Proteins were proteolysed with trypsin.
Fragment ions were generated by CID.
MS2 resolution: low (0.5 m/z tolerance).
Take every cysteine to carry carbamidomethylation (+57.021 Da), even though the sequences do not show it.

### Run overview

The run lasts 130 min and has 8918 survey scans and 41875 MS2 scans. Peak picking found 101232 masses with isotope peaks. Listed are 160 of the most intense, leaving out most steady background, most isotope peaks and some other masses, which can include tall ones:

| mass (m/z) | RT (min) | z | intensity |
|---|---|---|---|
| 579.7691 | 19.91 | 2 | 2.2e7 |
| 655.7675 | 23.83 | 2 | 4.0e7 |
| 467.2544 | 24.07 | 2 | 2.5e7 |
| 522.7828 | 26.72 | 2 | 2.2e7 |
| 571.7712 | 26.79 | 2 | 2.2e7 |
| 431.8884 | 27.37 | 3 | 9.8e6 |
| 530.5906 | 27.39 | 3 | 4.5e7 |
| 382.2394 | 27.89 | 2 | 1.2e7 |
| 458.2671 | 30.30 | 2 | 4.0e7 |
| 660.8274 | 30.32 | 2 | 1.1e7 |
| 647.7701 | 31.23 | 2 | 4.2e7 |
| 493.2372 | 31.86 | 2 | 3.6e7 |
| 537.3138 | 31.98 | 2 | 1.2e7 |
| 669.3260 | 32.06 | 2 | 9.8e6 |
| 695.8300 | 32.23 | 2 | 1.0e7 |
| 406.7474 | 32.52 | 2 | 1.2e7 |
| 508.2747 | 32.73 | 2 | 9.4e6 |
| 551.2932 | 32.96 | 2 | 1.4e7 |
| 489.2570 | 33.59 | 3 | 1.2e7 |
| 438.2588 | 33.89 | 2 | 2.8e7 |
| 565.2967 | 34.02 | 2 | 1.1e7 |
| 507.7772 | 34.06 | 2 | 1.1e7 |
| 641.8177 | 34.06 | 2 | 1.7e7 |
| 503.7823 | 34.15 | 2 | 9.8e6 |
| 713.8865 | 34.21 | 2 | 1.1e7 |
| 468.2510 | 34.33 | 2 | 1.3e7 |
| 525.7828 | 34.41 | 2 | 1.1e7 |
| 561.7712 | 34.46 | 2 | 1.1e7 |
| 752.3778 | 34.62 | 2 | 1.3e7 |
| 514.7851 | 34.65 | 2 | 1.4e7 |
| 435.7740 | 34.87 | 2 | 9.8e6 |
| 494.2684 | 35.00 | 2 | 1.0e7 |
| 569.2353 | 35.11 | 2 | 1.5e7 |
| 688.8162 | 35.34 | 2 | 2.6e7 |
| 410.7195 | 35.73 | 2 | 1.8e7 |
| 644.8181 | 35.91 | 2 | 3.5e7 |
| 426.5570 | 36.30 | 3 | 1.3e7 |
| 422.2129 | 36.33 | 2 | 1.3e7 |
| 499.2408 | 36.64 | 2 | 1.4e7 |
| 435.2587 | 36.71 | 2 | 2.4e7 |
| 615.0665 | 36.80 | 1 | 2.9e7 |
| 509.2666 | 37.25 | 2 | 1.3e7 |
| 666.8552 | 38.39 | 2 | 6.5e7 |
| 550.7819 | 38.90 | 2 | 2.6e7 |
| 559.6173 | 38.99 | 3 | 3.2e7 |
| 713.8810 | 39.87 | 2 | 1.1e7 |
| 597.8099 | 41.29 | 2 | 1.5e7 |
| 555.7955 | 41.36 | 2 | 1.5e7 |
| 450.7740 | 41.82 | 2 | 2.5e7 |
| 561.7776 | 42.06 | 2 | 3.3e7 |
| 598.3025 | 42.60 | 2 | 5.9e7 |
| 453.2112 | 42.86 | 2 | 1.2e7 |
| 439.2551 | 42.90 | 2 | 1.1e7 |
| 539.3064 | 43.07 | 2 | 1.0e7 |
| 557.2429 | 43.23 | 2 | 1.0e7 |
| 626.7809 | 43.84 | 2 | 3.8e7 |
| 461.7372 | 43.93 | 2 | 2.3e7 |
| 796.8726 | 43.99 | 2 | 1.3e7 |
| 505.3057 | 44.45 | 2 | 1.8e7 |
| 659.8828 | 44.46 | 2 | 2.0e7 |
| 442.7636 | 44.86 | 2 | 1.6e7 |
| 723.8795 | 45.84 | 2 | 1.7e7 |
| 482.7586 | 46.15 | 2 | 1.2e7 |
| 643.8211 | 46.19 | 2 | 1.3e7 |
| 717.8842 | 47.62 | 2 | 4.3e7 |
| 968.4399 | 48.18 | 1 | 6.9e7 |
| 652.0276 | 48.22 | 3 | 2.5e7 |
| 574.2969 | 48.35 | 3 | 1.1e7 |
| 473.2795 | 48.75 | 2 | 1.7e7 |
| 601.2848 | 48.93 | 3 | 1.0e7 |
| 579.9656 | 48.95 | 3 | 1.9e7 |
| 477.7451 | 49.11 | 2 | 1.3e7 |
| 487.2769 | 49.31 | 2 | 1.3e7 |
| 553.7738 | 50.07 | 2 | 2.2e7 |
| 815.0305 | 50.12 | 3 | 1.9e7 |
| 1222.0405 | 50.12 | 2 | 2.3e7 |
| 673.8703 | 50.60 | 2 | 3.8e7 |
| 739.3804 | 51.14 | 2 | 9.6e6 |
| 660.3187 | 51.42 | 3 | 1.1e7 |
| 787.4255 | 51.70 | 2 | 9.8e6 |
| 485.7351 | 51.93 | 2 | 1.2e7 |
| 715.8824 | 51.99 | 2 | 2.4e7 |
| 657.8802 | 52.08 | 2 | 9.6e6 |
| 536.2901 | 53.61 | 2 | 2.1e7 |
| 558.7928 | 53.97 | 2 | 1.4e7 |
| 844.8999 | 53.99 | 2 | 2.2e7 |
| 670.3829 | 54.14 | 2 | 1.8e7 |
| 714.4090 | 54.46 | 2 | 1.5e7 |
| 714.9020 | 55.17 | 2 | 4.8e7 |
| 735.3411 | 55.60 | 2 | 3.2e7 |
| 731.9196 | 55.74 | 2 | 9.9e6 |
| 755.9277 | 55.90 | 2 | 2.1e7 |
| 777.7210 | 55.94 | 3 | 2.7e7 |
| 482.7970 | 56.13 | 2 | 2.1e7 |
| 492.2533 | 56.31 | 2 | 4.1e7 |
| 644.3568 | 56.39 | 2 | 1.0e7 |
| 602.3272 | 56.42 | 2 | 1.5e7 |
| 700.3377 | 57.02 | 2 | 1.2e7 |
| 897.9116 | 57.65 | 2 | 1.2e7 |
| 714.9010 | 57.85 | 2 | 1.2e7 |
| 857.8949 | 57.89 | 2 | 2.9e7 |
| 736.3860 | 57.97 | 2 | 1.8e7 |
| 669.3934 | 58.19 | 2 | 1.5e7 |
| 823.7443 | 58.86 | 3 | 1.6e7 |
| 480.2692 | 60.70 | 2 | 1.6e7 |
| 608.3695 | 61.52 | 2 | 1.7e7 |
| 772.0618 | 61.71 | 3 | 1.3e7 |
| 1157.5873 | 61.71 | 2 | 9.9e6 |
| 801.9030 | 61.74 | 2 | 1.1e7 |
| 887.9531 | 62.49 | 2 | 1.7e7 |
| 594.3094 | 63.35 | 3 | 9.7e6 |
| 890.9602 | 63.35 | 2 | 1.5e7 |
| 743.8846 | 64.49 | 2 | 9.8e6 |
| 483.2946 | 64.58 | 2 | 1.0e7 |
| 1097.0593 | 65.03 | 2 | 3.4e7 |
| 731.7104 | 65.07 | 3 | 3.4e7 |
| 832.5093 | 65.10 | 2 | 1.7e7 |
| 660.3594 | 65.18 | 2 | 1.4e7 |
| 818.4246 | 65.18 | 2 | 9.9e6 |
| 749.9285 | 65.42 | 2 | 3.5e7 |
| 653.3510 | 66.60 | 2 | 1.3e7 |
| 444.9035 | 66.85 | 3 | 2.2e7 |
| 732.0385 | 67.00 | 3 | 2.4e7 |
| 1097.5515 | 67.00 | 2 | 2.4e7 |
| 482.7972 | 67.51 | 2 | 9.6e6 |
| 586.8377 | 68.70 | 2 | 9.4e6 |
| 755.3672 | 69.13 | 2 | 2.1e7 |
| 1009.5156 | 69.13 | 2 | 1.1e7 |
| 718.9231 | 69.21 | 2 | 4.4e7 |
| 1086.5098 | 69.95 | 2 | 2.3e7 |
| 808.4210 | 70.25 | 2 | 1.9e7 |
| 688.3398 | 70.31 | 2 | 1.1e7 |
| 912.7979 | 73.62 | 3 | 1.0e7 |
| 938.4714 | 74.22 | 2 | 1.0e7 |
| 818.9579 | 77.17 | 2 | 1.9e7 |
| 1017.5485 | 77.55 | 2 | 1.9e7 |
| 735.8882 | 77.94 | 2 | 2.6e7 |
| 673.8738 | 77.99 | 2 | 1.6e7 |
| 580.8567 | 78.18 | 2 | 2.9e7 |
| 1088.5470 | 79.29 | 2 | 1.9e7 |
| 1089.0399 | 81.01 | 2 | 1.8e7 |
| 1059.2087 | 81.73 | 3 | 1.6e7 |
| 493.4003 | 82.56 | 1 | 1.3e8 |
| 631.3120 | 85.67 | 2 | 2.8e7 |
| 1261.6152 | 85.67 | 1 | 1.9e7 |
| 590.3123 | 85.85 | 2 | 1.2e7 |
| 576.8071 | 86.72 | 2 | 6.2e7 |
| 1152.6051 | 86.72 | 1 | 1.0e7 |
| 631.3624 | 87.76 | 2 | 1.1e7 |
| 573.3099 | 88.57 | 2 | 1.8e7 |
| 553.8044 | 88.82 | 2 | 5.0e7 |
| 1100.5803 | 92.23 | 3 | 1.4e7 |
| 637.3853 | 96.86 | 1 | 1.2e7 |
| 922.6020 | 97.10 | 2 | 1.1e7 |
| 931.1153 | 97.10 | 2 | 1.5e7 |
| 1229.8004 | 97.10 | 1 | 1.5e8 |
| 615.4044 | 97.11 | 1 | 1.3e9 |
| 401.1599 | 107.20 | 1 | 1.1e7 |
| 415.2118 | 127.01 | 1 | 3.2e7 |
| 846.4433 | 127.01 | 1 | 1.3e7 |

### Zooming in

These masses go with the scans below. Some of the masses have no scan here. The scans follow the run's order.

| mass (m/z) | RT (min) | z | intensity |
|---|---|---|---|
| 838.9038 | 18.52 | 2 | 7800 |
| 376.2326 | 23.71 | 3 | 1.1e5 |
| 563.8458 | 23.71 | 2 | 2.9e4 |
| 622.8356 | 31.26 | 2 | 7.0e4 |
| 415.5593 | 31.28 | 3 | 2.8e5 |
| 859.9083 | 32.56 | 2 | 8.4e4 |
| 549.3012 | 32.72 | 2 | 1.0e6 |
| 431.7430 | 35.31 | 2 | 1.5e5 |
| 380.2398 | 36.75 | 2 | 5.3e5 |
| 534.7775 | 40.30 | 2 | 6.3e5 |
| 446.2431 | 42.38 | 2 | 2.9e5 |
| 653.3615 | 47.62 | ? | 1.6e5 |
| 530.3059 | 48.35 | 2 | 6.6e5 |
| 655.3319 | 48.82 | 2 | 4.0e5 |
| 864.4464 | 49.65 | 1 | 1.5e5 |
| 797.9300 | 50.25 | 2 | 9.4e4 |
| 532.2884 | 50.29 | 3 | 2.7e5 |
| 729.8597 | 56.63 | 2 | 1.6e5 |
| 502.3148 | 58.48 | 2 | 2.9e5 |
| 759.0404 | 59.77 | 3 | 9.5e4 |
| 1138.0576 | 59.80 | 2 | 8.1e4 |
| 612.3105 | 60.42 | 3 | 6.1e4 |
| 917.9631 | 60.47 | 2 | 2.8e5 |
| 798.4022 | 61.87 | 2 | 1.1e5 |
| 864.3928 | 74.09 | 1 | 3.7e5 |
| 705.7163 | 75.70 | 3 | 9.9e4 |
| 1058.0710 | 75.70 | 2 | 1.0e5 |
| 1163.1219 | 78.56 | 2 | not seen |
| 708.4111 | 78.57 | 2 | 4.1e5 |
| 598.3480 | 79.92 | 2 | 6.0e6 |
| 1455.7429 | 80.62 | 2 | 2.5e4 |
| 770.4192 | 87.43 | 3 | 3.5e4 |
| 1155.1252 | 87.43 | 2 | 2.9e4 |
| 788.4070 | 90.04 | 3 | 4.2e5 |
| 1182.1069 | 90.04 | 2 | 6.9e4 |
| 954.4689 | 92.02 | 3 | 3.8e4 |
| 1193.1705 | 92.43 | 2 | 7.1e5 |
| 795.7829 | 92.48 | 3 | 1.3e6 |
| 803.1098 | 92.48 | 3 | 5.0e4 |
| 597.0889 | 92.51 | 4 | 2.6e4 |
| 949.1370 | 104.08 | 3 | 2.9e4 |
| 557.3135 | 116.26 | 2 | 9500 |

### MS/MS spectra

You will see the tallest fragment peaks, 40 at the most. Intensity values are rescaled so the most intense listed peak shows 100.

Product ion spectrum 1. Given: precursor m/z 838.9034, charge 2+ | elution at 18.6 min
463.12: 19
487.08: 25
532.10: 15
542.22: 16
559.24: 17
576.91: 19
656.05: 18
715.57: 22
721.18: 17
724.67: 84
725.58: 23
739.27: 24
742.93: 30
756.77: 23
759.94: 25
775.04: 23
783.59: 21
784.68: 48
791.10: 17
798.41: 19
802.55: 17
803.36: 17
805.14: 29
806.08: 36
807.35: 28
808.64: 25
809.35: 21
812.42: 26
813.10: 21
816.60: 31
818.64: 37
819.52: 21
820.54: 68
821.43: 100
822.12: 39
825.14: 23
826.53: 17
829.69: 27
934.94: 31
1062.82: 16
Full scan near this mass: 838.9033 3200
Peaks accounted for: 463.12 is y4 | 487.08 is b4 | 721.18 is y6 | 724.67 is y12^2+ | 803.36 is y7-NH3 | 820.54 is y7
Assignment: VEEEQKNVEEQTSK, 98%

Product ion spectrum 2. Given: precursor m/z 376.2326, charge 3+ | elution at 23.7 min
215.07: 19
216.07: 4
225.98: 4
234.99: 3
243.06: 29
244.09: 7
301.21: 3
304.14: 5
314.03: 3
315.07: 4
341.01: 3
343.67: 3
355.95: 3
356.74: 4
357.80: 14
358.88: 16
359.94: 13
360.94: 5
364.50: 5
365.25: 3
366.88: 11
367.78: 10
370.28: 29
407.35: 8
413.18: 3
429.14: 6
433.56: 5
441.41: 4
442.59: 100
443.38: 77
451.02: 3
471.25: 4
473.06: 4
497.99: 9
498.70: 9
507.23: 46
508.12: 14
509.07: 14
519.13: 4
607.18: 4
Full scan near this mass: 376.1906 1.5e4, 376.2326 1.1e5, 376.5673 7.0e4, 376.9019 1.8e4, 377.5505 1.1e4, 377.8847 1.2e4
Peaks accounted for: 215.07 is a2 | 243.06 is b2 | 301.21 is y5^2+ | 314.03 is b3 | 357.80 is y6^2+ | 370.28 is precursor-H2O^3+ | 407.35 is y7^2+ | 413.18 is b4 | 442.59 is y8^2+ or b8^2+ | 507.23 is y9^2+
Assignment: IEAVIQTKPK, 99%

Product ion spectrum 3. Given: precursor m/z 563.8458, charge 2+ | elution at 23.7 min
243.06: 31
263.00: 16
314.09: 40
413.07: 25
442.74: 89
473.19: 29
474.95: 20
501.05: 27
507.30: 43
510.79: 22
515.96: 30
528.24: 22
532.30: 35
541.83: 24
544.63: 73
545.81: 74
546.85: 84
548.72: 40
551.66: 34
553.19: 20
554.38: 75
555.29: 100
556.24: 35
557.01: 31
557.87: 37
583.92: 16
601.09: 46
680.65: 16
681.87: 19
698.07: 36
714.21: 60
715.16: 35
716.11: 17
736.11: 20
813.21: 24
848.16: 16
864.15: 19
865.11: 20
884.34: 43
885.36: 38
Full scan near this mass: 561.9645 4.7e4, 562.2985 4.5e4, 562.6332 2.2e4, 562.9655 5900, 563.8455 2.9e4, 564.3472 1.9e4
The same neutral mass as scan 2, in a different charge state and at about the same time. Recurring here: scan 2's b2, b3, b4 and y9^2+.
Peaks accounted for: 243.06 is b2 | 314.09 is b3 | 413.07 is b4 | 442.74 is y8^2+ | 473.19 is y4 | 507.30 is y9^2+ | 554.38 is precursor-H2O^2+ | 601.09 is y5 | 714.21 is y6 | 715.16 is y6 M+1 | 813.21 is y7 | 884.34 is y8
Assignment: IEAVIQTKPK, 99%

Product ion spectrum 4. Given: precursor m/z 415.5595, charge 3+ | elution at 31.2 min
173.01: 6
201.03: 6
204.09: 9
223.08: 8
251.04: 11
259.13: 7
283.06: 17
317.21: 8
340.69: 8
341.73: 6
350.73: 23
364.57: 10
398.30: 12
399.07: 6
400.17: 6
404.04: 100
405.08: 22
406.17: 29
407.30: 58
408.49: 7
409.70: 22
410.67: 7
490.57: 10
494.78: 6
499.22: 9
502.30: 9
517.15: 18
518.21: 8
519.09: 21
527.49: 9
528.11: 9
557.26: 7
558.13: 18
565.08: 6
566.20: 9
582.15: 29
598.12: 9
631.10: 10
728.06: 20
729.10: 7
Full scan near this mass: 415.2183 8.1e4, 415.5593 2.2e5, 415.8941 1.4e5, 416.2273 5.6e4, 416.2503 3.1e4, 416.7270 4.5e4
Peaks accounted for: 204.09 is y2 | 259.13 is y5^2+ | 283.06 is b5^2+ | 317.21 is y3 | 340.69 is y6^2+ | 364.57 is b6^2+ | 404.04 is y4 | 409.70 is precursor-H2O^3+ | 502.30 is y9^2+ | 517.15 is y5 | 518.21 is y5 M+1 | 557.26 is y10-H2O^2+ | 565.08 is b5 | 566.20 is y10^2+ | 728.06 is b6 | 729.10 is b6 M+1
Assignment: LQHGEYISLGK, 99%

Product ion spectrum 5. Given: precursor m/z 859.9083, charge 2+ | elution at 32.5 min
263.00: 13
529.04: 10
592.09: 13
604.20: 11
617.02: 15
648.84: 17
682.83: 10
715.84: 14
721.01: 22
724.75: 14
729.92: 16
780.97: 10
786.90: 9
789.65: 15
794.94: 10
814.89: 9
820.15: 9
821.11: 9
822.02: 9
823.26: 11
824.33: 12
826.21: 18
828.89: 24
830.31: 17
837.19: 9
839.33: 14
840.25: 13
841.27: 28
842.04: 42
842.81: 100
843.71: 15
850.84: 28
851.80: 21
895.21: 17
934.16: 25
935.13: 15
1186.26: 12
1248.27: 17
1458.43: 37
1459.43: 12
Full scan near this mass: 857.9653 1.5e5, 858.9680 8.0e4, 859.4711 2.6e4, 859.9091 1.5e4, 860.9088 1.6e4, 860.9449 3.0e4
Compared with scan 1, this peptide measures about 42.01 Da heavier. Recurring here: scan 1's y6, y7 and y12^2+. Shifted by that mass: that scan's b4 to 529.04.
Peaks accounted for: 529.04 is b4 | 592.09 is y5 | 715.84 is y12-H2O^2+ | 721.01 is y6 | 724.75 is y12^2+ | 786.90 is b13^2+ | 820.15 is y7 | 850.84 is precursor-H2O^2+ | 934.16 is y8 | 935.13 is y8 M+1
Assignment: [Acetyl]-VEEEQKNVEEQTSK, 99%

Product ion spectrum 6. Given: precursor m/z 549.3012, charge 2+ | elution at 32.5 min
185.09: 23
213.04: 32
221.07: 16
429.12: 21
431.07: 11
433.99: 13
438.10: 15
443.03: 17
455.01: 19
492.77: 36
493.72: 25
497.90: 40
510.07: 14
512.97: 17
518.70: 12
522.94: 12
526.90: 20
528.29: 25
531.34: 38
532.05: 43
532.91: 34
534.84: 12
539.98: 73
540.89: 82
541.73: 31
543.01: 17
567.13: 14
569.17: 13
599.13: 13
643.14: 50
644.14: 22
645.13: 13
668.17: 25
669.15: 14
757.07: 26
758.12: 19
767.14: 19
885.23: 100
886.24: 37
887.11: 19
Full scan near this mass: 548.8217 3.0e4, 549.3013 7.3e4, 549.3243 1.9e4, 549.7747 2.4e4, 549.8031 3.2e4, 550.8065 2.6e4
Peaks accounted for: 185.09 is a2 | 213.04 is b2 | 438.10 is b5-NH3 | 443.03 is y8^2+ | 455.01 is b5 | 492.77 is y9^2+ | 539.98 is precursor-H2O^2+ | 643.14 is y5 | 644.14 is y5 M+1 | 757.07 is y6 | 885.23 is y8 | 886.24 is y8 M+1
Assignment: LVGANPEEIR, 90%

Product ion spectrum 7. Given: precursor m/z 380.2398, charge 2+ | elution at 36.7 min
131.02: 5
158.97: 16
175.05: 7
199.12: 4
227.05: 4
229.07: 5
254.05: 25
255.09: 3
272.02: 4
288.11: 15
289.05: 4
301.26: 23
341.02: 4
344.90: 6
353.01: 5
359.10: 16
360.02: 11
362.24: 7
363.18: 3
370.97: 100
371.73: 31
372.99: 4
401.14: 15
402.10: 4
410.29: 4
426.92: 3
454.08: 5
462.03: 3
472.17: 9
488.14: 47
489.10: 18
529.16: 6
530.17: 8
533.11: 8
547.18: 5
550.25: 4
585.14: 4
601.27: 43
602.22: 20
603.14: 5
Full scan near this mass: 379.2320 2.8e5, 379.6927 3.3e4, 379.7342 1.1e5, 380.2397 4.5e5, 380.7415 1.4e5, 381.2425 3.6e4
Peaks accounted for: 131.02 is a2 | 158.97 is b2 | 175.05 is y1 | 254.05 is b3-H2O | 272.02 is b3 | 288.11 is y2 | 301.26 is y5^2+ | 341.02 is b4-H2O | 359.10 is b4 | 370.97 is precursor-H2O^2+ | 401.14 is y3 | 402.10 is y3 M+1 | 454.08 is b5-H2O | 472.17 is b5 | 488.14 is y4 | 489.10 is y4 M+1 | 601.27 is y5 | 602.22 is y5 M+1
Assignment: ASLSLIR, 90%

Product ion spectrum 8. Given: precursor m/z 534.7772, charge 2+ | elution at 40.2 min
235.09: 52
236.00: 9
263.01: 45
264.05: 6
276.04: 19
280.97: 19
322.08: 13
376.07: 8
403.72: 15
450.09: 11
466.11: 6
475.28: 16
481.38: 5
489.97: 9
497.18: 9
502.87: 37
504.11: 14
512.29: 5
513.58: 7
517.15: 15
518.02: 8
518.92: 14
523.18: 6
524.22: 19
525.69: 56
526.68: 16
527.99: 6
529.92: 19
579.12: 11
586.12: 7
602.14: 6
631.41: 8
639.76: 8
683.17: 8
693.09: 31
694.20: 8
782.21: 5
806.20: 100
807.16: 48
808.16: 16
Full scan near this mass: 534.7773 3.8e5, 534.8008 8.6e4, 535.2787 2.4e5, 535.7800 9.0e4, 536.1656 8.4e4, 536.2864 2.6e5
Peaks accounted for: 235.09 is a2 | 263.01 is b2 | 322.08 is y2 | 376.07 is b3 | 403.72 is y6^2+ | 450.09 is y3 | 489.97 is b4 | 525.69 is precursor-H2O^2+ | 579.12 is y4 | 602.14 is b5-NH3 | 693.09 is y5 | 694.20 is y5 M+1 | 806.20 is y6 | 807.16 is y6 M+1
Assignment: YVLNEQFR, 95%

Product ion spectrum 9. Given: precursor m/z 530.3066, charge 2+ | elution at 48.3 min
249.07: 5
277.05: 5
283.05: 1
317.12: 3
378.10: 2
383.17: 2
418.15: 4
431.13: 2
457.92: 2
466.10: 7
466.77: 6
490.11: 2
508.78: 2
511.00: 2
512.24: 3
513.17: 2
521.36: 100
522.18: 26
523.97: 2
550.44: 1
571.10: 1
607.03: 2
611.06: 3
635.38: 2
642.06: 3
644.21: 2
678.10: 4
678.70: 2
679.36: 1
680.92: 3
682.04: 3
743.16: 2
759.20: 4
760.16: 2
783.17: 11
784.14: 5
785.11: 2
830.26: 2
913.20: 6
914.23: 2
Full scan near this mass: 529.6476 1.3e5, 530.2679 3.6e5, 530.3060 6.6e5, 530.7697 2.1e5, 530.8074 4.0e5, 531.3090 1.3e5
Peaks accounted for: 317.12 is y3 | 418.15 is y4 | 466.10 is y9^2+ | 511.00 is b6-H2O | 521.36 is precursor-H2O^2+ | 642.06 is b7 | 743.16 is b8 | 759.20 is y7 | 760.16 is y7 M+1 | 783.17 is b9-NH3 | 784.14 is b9-NH3 M+1 | 830.26 is y8
Assignment: GATADILTGLK, 99%

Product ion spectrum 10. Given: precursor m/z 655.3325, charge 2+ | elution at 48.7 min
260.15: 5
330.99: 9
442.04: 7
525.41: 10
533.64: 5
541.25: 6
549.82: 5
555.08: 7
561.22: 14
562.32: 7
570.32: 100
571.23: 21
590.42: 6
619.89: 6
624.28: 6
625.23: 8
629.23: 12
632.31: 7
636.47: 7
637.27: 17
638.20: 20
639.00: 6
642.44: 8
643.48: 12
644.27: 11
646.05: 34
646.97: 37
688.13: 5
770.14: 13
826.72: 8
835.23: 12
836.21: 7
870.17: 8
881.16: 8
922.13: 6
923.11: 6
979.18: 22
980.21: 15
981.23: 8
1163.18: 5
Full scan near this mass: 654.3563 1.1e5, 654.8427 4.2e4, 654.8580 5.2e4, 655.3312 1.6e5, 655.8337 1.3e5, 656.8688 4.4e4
Peaks accounted for: 260.15 is y2 | 330.99 is b3 | 442.04 is y4-H2O | 561.22 is y10-H2O^2+ | 570.32 is y10^2+ | 646.05 is precursor-H2O^2+ | 646.97 is precursor-NH3^2+ | 688.13 is y6 | 835.23 is y7 | 836.21 is y7 M+1 | 922.13 is y8 | 979.18 is y9 | 980.21 is y9 M+1
Assignment: GLCGSFNNSILK, 99%

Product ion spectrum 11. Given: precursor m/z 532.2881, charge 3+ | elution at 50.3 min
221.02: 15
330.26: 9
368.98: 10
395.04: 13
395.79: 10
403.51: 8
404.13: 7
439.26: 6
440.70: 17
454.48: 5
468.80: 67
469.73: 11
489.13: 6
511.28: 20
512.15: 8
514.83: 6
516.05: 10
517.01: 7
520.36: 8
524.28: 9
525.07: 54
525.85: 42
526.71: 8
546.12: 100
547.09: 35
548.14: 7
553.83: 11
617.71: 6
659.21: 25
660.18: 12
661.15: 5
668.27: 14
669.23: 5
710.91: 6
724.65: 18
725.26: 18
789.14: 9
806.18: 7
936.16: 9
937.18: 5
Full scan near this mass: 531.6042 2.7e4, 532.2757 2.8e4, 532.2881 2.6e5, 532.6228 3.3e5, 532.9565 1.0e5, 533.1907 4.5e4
Peaks accounted for: 330.26 is y6^2+ | 403.51 is y7^2+ | 439.26 is y8^2+ | 468.80 is b8^2+ | 489.13 is y4 | 516.05 is b9-H2O^2+ | 525.07 is b9^2+ | 546.12 is y5 | 547.09 is y5 M+1 | 553.83 is b10^2+ | 617.71 is b11^2+ | 659.21 is y6 | 668.27 is b12^2+ | 725.26 is b13^2+ | 789.14 is b7 | 806.18 is y7 | 936.16 is b8 | 937.18 is b8 M+1
Assignment: M[Oxidation]KEIAEAFLGQTIK, 99%

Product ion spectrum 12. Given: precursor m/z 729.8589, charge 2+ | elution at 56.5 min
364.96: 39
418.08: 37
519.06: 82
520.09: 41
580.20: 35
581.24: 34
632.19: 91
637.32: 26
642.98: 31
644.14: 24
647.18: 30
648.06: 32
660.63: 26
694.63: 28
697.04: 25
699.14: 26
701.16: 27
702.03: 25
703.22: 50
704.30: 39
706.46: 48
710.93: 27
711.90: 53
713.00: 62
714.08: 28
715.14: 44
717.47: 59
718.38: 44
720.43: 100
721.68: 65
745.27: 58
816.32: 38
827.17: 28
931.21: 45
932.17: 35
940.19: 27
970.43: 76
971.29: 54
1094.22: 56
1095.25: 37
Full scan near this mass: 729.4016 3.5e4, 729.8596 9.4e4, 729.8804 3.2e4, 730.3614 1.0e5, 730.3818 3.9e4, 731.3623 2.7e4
Peaks accounted for: 364.96 is b3 | 418.08 is y4 | 519.06 is y5 | 632.19 is y6 | 642.98 is b5 | 697.04 is b6-NH3 | 720.43 is precursor-H2O^2+ | 745.27 is y7 | 816.32 is y8 | 827.17 is b7 | 931.21 is y9 | 940.19 is b8
Assignment: SNYYDALLTAEAK, 99%

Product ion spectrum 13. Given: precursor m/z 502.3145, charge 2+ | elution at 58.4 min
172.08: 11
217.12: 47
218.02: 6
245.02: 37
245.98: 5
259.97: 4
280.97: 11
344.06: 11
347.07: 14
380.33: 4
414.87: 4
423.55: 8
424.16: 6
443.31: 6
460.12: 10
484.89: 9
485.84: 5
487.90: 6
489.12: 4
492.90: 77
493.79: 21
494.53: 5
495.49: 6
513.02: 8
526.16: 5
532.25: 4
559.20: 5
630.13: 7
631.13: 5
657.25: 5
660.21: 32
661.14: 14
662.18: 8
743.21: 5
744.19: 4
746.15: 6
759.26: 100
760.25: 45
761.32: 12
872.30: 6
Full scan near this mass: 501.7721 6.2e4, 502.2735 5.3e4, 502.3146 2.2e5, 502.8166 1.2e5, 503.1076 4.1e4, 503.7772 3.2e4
Peaks accounted for: 217.12 is a2 | 245.02 is b2 | 259.97 is y2 | 344.06 is b3 | 347.07 is y3 | 380.33 is y7^2+ | 460.12 is y4 | 492.90 is precursor-H2O^2+ | 526.16 is b5-H2O | 559.20 is y5 | 657.25 is b6 | 660.21 is y6 | 661.14 is y6 M+1 | 759.26 is y7 | 760.25 is y7 M+1 | 872.30 is y8
Assignment: MIVTVLSLK, 99%

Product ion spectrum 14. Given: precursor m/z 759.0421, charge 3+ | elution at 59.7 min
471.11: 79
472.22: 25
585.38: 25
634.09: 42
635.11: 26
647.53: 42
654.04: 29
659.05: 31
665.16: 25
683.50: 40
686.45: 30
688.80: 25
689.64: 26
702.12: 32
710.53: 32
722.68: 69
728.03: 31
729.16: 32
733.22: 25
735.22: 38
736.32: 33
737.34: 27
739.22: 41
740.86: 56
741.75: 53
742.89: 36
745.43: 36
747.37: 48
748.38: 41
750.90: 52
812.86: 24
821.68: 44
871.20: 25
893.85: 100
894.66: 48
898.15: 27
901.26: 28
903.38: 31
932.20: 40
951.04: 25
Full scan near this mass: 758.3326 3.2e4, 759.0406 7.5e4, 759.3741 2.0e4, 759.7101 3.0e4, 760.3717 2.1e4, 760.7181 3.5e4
Peaks accounted for: 471.11 is y4 | 472.22 is y4 M+1 | 634.09 is y5 | 654.04 is b11^2+ | 659.05 is b6 | 689.64 is b12^2+ | 735.22 is y6 | 821.68 is b14^2+ | 898.15 is y7 | 901.26 is y15^2+
Assignment: LSCLGQQINYEAYTYPVQK, 90%

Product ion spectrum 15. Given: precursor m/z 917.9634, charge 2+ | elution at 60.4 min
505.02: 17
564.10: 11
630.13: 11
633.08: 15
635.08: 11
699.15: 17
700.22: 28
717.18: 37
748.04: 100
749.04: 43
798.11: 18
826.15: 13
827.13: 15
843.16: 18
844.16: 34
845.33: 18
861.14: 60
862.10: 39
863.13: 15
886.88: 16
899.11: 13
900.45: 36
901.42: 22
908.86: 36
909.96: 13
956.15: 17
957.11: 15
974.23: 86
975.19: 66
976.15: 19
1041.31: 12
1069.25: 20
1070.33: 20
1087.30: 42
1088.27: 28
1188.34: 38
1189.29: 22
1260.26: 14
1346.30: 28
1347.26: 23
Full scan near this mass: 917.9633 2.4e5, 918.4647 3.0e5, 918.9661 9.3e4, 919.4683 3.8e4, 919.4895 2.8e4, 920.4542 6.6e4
Peaks accounted for: 505.02 is y5 | 630.13 is b6-NH3 or y12^2+ | 633.08 is y6 | 748.04 is y7 | 749.04 is y7 M+1 | 843.16 is b8-H2O or y8-H2O | 861.14 is y8 | 862.10 is y8 M+1 | 908.86 is precursor-H2O^2+ | 956.15 is y9-H2O or b9-H2O | 974.23 is y9 | 975.19 is y9 M+1 | 1069.25 is y10-H2O or b10-H2O | 1087.30 is y10 | 1088.27 is y10 M+1 | 1188.34 is y11 | 1189.29 is y11 M+1 | 1346.30 is y13 | 1347.26 is y13 M+1
Assignment: FNNLSATILIDQGDADK, 99%

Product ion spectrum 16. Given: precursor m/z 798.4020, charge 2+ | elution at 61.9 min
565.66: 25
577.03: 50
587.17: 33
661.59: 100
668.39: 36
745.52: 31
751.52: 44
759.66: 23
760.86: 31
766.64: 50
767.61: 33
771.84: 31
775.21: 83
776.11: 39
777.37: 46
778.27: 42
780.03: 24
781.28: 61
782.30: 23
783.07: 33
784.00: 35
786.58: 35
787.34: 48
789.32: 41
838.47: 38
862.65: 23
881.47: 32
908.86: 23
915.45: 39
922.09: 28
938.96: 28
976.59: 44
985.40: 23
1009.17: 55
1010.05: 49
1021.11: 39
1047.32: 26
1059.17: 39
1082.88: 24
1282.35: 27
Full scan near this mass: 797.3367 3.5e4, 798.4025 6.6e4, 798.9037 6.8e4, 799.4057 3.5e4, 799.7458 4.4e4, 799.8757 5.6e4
Peaks accounted for: 587.17 is b6 | 668.39 is y12^2+ | 789.32 is precursor-H2O^2+ | 1009.17 is y8
Assignment: LFVGGISWETTEEK, 40%

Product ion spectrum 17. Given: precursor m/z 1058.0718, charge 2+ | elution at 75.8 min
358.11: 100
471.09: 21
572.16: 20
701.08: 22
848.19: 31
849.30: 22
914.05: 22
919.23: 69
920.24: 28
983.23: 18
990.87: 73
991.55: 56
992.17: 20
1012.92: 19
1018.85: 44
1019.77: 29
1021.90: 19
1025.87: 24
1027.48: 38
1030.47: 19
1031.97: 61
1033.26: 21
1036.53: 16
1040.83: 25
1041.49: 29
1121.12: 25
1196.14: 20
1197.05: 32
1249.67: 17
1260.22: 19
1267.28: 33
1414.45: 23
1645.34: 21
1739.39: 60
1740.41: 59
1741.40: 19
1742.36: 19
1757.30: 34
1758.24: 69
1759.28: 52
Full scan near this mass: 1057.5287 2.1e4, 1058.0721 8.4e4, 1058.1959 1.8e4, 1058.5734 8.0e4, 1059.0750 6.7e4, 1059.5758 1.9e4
Peaks accounted for: 358.11 is y3 | 471.09 is y4 | 572.16 is y5 | 701.08 is y6 | 848.19 is y7 | 919.23 is y8 | 920.24 is y8 M+1 | 1260.22 is y11 | 1267.28 is b13 | 1414.45 is b14
Assignment: VQVLAESGADLIAFETIPNK, 90%

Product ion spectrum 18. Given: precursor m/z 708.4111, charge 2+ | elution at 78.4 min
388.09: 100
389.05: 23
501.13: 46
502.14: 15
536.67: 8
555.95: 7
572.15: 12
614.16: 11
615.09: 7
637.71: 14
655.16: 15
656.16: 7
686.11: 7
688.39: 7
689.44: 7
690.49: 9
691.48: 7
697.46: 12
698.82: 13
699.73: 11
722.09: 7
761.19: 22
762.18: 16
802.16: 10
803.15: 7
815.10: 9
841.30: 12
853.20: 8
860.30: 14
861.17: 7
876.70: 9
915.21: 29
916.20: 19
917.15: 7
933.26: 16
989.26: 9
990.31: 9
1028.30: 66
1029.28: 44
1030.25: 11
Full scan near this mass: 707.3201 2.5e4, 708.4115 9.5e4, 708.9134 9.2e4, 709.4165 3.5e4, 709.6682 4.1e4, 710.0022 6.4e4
Peaks accounted for: 388.09 is y4 | 389.05 is y4 M+1 | 501.13 is y5 | 502.14 is y5 M+1 | 555.95 is b5 | 614.16 is y6 | 655.16 is b6 | 656.16 is b6 M+1 | 761.19 is y7 | 802.16 is b7 | 860.30 is y8 | 861.17 is y8 M+1 | 915.21 is b8 | 916.20 is b8 M+1 | 989.26 is y9 | 1028.30 is b9 | 1029.28 is b9 M+1
Assignment: LELAEVFLLPSGK, 99%

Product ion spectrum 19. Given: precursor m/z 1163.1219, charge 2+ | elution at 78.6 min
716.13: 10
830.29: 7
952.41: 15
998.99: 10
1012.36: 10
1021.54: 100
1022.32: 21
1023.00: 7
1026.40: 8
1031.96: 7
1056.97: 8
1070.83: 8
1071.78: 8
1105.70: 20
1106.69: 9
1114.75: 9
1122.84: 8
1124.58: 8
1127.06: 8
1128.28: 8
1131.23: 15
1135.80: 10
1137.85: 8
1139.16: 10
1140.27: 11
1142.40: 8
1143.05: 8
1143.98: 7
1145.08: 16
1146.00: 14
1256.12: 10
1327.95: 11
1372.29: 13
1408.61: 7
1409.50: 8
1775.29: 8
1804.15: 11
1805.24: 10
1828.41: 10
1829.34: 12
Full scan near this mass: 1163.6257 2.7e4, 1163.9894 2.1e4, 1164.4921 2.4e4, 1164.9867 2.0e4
Peaks accounted for: 830.29 is y15^2+ | 1021.54 is y19^2+
Assignment: ALVPVAN[Deamidated]GTEPM[Oxidation]EAVITIDVLR, 50%

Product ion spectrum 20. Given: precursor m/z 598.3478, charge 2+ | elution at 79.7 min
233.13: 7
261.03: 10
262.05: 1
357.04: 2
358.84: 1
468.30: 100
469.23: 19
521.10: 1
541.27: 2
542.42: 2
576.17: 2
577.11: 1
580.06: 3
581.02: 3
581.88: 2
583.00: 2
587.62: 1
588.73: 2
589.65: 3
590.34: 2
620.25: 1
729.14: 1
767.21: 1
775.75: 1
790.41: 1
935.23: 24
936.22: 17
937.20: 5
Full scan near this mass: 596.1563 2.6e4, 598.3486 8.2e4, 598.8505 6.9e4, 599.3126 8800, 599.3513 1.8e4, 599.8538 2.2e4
Peaks accounted for: 233.13 is a2 | 261.03 is b2 | 468.30 is y8^2+ | 576.17 is b5 | 935.23 is y8
Assignment: IFPAFVNFLK, 99%

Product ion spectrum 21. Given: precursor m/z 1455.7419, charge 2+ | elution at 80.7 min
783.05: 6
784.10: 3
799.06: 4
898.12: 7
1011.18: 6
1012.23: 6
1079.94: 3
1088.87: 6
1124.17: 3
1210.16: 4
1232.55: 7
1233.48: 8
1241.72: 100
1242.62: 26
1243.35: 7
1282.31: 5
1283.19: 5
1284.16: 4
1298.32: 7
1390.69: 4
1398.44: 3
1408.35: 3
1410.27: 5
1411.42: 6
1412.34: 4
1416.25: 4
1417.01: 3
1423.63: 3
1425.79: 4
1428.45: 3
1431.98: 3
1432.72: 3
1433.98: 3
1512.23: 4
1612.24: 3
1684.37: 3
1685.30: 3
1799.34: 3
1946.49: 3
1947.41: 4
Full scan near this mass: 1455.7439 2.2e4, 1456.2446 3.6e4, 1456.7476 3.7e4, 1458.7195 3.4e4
Peaks accounted for: 783.05 is y7 | 784.10 is y7 M+1 | 898.12 is y8 | 1011.18 is y9 | 1124.17 is y10 | 1241.72 is y25^2+ | 1282.31 is y12 | 1283.19 is y12 M+1 | 1298.32 is b13
Assignment: TVDIPPSALAFDATTGAGTIIDSGTVYTR, 90%

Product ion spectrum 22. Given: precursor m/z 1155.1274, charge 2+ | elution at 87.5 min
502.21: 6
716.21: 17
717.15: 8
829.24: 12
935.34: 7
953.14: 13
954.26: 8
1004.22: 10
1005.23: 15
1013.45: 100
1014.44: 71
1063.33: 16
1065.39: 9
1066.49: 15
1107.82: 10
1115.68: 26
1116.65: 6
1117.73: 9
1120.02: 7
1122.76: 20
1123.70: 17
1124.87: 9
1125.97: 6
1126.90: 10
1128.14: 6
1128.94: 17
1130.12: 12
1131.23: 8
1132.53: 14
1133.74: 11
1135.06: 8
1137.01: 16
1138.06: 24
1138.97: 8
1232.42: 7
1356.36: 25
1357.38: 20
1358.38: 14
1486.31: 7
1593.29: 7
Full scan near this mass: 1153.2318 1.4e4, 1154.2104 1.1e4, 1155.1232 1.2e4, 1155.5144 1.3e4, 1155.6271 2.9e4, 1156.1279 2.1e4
Peaks accounted for: 502.21 is y4 | 716.21 is y6 | 717.15 is y6 M+1 | 829.24 is y7 | 935.34 is b10-H2O | 953.14 is b10 | 954.26 is b10 M+1 | 1013.45 is y19^2+ | 1063.33 is y20^2+ | 1120.02 is y21^2+ | 1356.36 is y12 | 1357.38 is y12 M+1
Assignment: ALVPVAN[Deamidated]GTEPMEAVITIDVLR, 75%

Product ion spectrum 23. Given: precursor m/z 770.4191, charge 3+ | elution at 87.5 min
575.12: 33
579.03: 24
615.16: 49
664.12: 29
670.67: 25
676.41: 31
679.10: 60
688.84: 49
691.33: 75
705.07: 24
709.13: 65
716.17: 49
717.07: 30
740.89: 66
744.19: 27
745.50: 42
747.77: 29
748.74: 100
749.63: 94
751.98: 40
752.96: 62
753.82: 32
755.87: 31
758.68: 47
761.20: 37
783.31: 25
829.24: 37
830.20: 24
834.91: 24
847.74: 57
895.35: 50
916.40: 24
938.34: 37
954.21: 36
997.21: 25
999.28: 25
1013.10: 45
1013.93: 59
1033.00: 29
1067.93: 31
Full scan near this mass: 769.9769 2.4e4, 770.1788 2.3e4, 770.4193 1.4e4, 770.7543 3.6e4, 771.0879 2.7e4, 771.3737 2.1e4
Peaks accounted for: 615.16 is y5 | 679.10 is y12^2+ | 691.33 is b14^2+ | 705.07 is b8-H2O | 716.17 is y6 | 740.89 is b15^2+ | 829.24 is y7 | 830.20 is y7 M+1 | 847.74 is b17^2+ | 999.28 is y9 | 1067.93 is b21^2+
Assignment: ALVPVAN[Deamidated]GTEPMEAVITIDVLR, 60%

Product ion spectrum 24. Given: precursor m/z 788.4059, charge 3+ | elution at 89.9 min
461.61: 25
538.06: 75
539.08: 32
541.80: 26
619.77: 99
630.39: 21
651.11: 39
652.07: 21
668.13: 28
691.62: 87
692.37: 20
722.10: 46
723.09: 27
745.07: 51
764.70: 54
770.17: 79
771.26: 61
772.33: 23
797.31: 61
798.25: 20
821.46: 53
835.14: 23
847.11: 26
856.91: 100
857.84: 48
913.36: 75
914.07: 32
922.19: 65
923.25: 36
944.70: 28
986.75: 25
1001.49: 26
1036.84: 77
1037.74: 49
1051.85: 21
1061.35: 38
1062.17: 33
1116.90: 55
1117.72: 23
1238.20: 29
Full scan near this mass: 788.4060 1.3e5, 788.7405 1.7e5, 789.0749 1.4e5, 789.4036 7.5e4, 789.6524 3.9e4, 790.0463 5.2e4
Peaks accounted for: 538.06 is y4 | 539.08 is y4 M+1 | 651.11 is y5 | 652.07 is y5 M+1 | 722.10 is y6 | 723.09 is y6 M+1 | 764.70 is b14^2+ | 770.17 is b7 | 797.31 is y14^2+ | 821.46 is b15^2+ | 835.14 is y7 | 847.11 is y15^2+ | 856.91 is b16^2+ | 913.36 is b17^2+ | 986.75 is b18^2+ | 1051.85 is b19^2+ | 1061.35 is y19^2+
Assignment: LQPFGQVPAFQDEAIALFESR, 90%

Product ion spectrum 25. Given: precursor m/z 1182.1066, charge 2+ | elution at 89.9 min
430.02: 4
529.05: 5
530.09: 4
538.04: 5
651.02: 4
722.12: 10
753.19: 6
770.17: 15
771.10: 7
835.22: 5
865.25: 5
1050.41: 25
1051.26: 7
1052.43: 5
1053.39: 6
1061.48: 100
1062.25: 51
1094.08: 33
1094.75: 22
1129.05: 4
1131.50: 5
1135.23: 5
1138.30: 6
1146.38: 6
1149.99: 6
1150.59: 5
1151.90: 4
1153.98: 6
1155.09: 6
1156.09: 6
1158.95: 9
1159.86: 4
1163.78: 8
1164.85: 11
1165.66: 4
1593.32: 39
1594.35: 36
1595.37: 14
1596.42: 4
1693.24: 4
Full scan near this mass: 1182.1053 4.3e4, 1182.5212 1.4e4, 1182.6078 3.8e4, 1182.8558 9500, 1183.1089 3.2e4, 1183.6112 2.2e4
The same neutral mass as scan 24, at another charge and at about the same time. Shared peaks include scan 24's b7, y4, y5, y6, y7 and y19^2+.
Peaks accounted for: 538.04 is y4 | 651.02 is y5 | 722.12 is y6 | 753.19 is b7-NH3 | 770.17 is b7 | 771.10 is b7 M+1 | 835.22 is y7 | 1061.48 is y19^2+ | 1593.32 is y14 | 1594.35 is y14 M+1
Assignment: LQPFGQVPAFQDEAIALFESR, 90%

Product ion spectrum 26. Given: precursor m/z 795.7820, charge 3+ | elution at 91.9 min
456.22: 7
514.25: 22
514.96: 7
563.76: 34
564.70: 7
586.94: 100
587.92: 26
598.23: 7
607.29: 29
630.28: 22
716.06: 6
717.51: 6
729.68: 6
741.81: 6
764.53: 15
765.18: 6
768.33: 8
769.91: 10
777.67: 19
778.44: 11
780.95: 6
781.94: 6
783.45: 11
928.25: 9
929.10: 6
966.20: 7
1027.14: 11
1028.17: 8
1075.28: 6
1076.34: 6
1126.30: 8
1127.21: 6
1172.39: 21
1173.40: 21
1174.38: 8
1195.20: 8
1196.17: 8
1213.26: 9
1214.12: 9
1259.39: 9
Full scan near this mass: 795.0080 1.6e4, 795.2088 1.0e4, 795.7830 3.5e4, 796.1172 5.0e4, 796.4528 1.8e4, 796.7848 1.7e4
Peaks accounted for: 456.22 is y4 | 514.25 is b10^2+ | 563.76 is b11^2+ | 586.94 is y10^2+ | 598.23 is b12-H2O^2+ | 607.29 is b12^2+ | 630.28 is y11^2+ | 716.06 is y6 | 769.91 is y14-H2O^2+ | 928.25 is b9 | 929.10 is b9 M+1 | 1027.14 is b10 | 1028.17 is b10 M+1 | 1075.28 is y9 | 1126.30 is b11 | 1127.21 is b11 M+1 | 1172.39 is y10 | 1213.26 is b12 | 1259.39 is y11
Assignment: TPSTDVVEVVVSPPYVFLPLVK, 90%

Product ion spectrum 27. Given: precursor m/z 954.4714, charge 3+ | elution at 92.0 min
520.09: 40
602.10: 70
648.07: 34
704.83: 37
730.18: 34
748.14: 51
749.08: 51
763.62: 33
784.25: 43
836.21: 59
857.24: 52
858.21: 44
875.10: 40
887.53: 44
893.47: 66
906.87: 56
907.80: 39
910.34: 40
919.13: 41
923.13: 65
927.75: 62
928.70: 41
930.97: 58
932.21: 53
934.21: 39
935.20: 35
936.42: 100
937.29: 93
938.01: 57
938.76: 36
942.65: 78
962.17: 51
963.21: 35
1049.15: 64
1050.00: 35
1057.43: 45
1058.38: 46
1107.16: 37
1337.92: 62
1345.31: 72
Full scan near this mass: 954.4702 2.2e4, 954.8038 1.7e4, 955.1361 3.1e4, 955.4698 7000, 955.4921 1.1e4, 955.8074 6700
Peaks accounted for: 520.09 is y5 | 648.07 is y6 | 748.14 is b7 or b14^2+ | 784.25 is b15^2+ | 857.24 is y16^2+ or b16^2+ | 875.10 is y8 | 906.87 is b17^2+ | 936.42 is y18^2+ | 962.17 is y9 | 963.21 is y9 M+1 | 1049.15 is y10 | 1050.00 is y10 M+1 | 1057.43 is y20^2+ | 1107.16 is y21^2+ or b21^2+
Assignment: ASEM[Oxidation]LTVIEGTLYAAFVSSNLQDGSNK, 90%

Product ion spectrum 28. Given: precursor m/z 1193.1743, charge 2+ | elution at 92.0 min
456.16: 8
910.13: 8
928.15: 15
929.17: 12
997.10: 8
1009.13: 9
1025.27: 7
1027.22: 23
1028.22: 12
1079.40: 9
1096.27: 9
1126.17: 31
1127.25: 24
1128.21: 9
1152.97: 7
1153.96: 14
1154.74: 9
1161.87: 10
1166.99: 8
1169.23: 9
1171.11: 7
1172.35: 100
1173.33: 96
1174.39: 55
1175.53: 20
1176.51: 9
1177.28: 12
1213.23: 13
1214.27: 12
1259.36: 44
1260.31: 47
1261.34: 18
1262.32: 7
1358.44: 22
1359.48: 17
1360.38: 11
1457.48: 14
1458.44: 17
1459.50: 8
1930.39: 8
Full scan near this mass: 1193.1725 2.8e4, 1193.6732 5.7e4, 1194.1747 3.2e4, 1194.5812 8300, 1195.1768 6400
The same neutral mass as scan 26, at another charge and at about the same time. Shared peaks include that scan's b9, b10, b11, b12, y4, y10 and y11.
Peaks accounted for: 456.16 is y4 | 910.13 is b9-H2O | 928.15 is b9 | 1009.13 is b10-H2O | 1027.22 is b10 | 1028.22 is b10 M+1 | 1126.17 is b11 | 1127.25 is b11 M+1 | 1172.35 is y10 | 1213.23 is b12 | 1214.27 is b12 M+1 | 1259.36 is y11 | 1358.44 is y12 | 1359.48 is y12 M+1 | 1457.48 is y13
Assignment: TPSTDVVEVVVSPPYVFLPLVK, 60%

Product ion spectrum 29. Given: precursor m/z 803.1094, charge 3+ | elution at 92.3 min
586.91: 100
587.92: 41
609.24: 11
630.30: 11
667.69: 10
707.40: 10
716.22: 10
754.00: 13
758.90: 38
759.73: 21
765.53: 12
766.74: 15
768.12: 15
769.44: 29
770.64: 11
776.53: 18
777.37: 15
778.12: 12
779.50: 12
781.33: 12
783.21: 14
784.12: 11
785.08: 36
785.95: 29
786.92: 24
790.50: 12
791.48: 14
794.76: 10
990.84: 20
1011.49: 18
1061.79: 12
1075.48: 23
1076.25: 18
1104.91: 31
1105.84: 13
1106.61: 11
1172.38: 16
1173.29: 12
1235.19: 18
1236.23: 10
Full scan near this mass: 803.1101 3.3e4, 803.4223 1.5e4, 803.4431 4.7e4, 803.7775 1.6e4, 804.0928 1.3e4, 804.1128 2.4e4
Peaks accounted for: no assignments
Assignment: unidentified

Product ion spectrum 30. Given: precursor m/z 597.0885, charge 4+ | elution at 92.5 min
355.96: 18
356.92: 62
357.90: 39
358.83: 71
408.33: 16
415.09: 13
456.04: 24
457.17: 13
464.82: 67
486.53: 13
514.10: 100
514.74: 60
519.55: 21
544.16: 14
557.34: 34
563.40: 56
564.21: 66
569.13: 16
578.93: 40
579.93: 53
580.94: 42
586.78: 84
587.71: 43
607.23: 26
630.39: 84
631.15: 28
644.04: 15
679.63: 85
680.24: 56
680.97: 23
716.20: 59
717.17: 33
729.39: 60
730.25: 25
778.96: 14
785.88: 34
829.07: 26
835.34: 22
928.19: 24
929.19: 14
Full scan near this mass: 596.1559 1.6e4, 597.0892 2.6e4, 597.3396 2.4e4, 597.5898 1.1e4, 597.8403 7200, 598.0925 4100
Same neutral mass as scan 26, at another charge. The peaks in common include that scan's b9, b11^2+, b12^2+, y4, y6, y10^2+ and y11^2+.
Peaks accounted for: 358.83 is y3 | 408.33 is y7^2+ | 415.09 is b8^2+ | 456.04 is y4 | 564.21 is b11^2+ | 569.13 is y5 | 586.78 is y10^2+ | 607.23 is b12^2+ | 630.39 is y11^2+ | 679.63 is y12^2+ | 716.20 is y6 | 717.17 is y6 M+1 | 729.39 is y13^2+ | 778.96 is y14^2+ | 785.88 is b15^2+ | 829.07 is b8 | 835.34 is b16^2+ | 928.19 is b9 | 929.19 is b9 M+1
Assignment: TPSTDVVEVVVSPPYVFLPLVK, 90%

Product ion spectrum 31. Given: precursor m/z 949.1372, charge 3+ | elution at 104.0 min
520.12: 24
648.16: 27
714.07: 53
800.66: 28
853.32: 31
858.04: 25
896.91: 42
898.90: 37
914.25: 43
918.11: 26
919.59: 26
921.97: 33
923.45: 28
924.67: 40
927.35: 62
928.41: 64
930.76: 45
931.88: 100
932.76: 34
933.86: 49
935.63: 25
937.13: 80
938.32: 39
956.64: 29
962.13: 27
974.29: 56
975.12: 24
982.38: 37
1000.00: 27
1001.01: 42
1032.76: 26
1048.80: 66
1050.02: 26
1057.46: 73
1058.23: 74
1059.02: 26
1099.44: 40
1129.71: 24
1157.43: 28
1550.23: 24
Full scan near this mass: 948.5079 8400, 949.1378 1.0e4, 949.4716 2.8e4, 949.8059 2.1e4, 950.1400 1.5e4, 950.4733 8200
Against scan 27, this peptide measures about 16.00 Da lighter. Recurring here: that scan's y5, y6 and y20^2+. Moved by the same mass, divided by the ion's charge: scan 27's b17^2+ to 898.90.
Peaks accounted for: 520.12 is y5 | 648.16 is y6 | 800.66 is y15^2+ | 898.90 is b17^2+ | 956.64 is b9-H2O | 974.29 is b9 | 975.12 is b9 M+1 | 1001.01 is y19^2+ | 1057.46 is y20^2+ | 1099.44 is b21^2+ | 1157.43 is y22^2+
Assignment: ASEMLTVIEGTLYAAFVSSNLQDGSNK, 90%

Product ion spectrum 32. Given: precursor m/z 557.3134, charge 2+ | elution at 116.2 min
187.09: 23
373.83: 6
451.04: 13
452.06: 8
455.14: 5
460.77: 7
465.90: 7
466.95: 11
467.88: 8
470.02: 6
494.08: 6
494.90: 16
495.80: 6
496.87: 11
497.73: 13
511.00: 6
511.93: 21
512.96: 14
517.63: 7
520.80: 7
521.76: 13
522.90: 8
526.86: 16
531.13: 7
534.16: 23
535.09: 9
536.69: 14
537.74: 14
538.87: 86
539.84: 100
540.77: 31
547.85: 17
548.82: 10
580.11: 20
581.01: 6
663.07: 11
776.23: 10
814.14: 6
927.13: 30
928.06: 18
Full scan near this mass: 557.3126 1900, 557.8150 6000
Peaks accounted for: 187.09 is y2 | 451.04 is b4 | 534.16 is y5 | 535.09 is y5 M+1 | 580.11 is b5 | 581.01 is b5 M+1 | 663.07 is y6 | 776.23 is y7 | 814.14 is b7 | 927.13 is b8 | 928.06 is b8 M+1
Assignment: [Gln->pyro-Glu]-QLILESFLPA, 99%

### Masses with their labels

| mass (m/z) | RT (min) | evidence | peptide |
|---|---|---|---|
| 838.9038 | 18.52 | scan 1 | VEEEQKNVEEQTSK |
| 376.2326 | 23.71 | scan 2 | IEAVIQTKPK |
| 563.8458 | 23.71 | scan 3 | IEAVIQTKPK |
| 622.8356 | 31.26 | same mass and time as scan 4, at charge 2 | LQHGEYISLGK |
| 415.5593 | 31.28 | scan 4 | LQHGEYISLGK |
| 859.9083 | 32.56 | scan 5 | [Acetyl]-VEEEQKNVEEQTSK |
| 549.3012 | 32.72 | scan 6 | LVGANPEEIR |
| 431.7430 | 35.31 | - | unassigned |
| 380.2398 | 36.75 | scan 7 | ASLSLIR |
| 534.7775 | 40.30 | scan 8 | YVLNEQFR |
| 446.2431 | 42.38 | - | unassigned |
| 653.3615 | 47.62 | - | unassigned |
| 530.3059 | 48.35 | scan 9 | GATADILTGLK |
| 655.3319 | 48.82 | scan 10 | GLCGSFNNSILK |
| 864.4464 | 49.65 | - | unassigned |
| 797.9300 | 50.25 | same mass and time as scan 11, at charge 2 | M[Oxidation]KEIAEAFLGQTIK |
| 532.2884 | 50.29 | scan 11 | M[Oxidation]KEIAEAFLGQTIK |
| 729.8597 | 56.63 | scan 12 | SNYYDALLTAEAK |
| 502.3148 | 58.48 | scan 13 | MIVTVLSLK |
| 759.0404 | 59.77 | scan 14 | LSCLGQQINYEAYTYPVQK |
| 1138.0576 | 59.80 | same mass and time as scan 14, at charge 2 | LSCLGQQINYEAYTYPVQK |
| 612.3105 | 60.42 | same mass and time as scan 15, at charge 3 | FNNLSATILIDQGDADK |
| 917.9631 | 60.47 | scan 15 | FNNLSATILIDQGDADK |
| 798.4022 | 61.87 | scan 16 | LFVGGISWETTEEK (only a guess) |
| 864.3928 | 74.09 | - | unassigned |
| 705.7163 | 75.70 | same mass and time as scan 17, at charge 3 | VQVLAESGADLIAFETIPNK |
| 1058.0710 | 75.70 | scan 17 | VQVLAESGADLIAFETIPNK |
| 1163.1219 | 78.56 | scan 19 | ALVPVAN[Deamidated]GTEPM[Oxidation]EAVITIDVLR (uncertain) |
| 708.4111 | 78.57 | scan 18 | LELAEVFLLPSGK |
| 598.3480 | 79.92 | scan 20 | IFPAFVNFLK |
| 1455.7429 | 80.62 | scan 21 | TVDIPPSALAFDATTGAGTIIDSGTVYTR |
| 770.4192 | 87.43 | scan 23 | ALVPVAN[Deamidated]GTEPMEAVITIDVLR (uncertain) |
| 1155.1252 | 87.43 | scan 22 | ALVPVAN[Deamidated]GTEPMEAVITIDVLR (uncertain) |
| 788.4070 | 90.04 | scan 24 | LQPFGQVPAFQDEAIALFESR |
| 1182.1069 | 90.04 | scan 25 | LQPFGQVPAFQDEAIALFESR |
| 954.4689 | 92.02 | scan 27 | ASEM[Oxidation]LTVIEGTLYAAFVSSNLQDGSNK |
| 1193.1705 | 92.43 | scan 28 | TPSTDVVEVVVSPPYVFLPLVK (uncertain) |
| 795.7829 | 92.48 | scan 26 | TPSTDVVEVVVSPPYVFLPLVK |
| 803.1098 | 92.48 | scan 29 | unassigned |
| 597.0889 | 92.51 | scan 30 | TPSTDVVEVVVSPPYVFLPLVK |
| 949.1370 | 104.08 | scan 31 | ASEMLTVIEGTLYAAFVSSNLQDGSNK |
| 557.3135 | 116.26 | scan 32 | [Gln->pyro-Glu]-QLILESFLPA |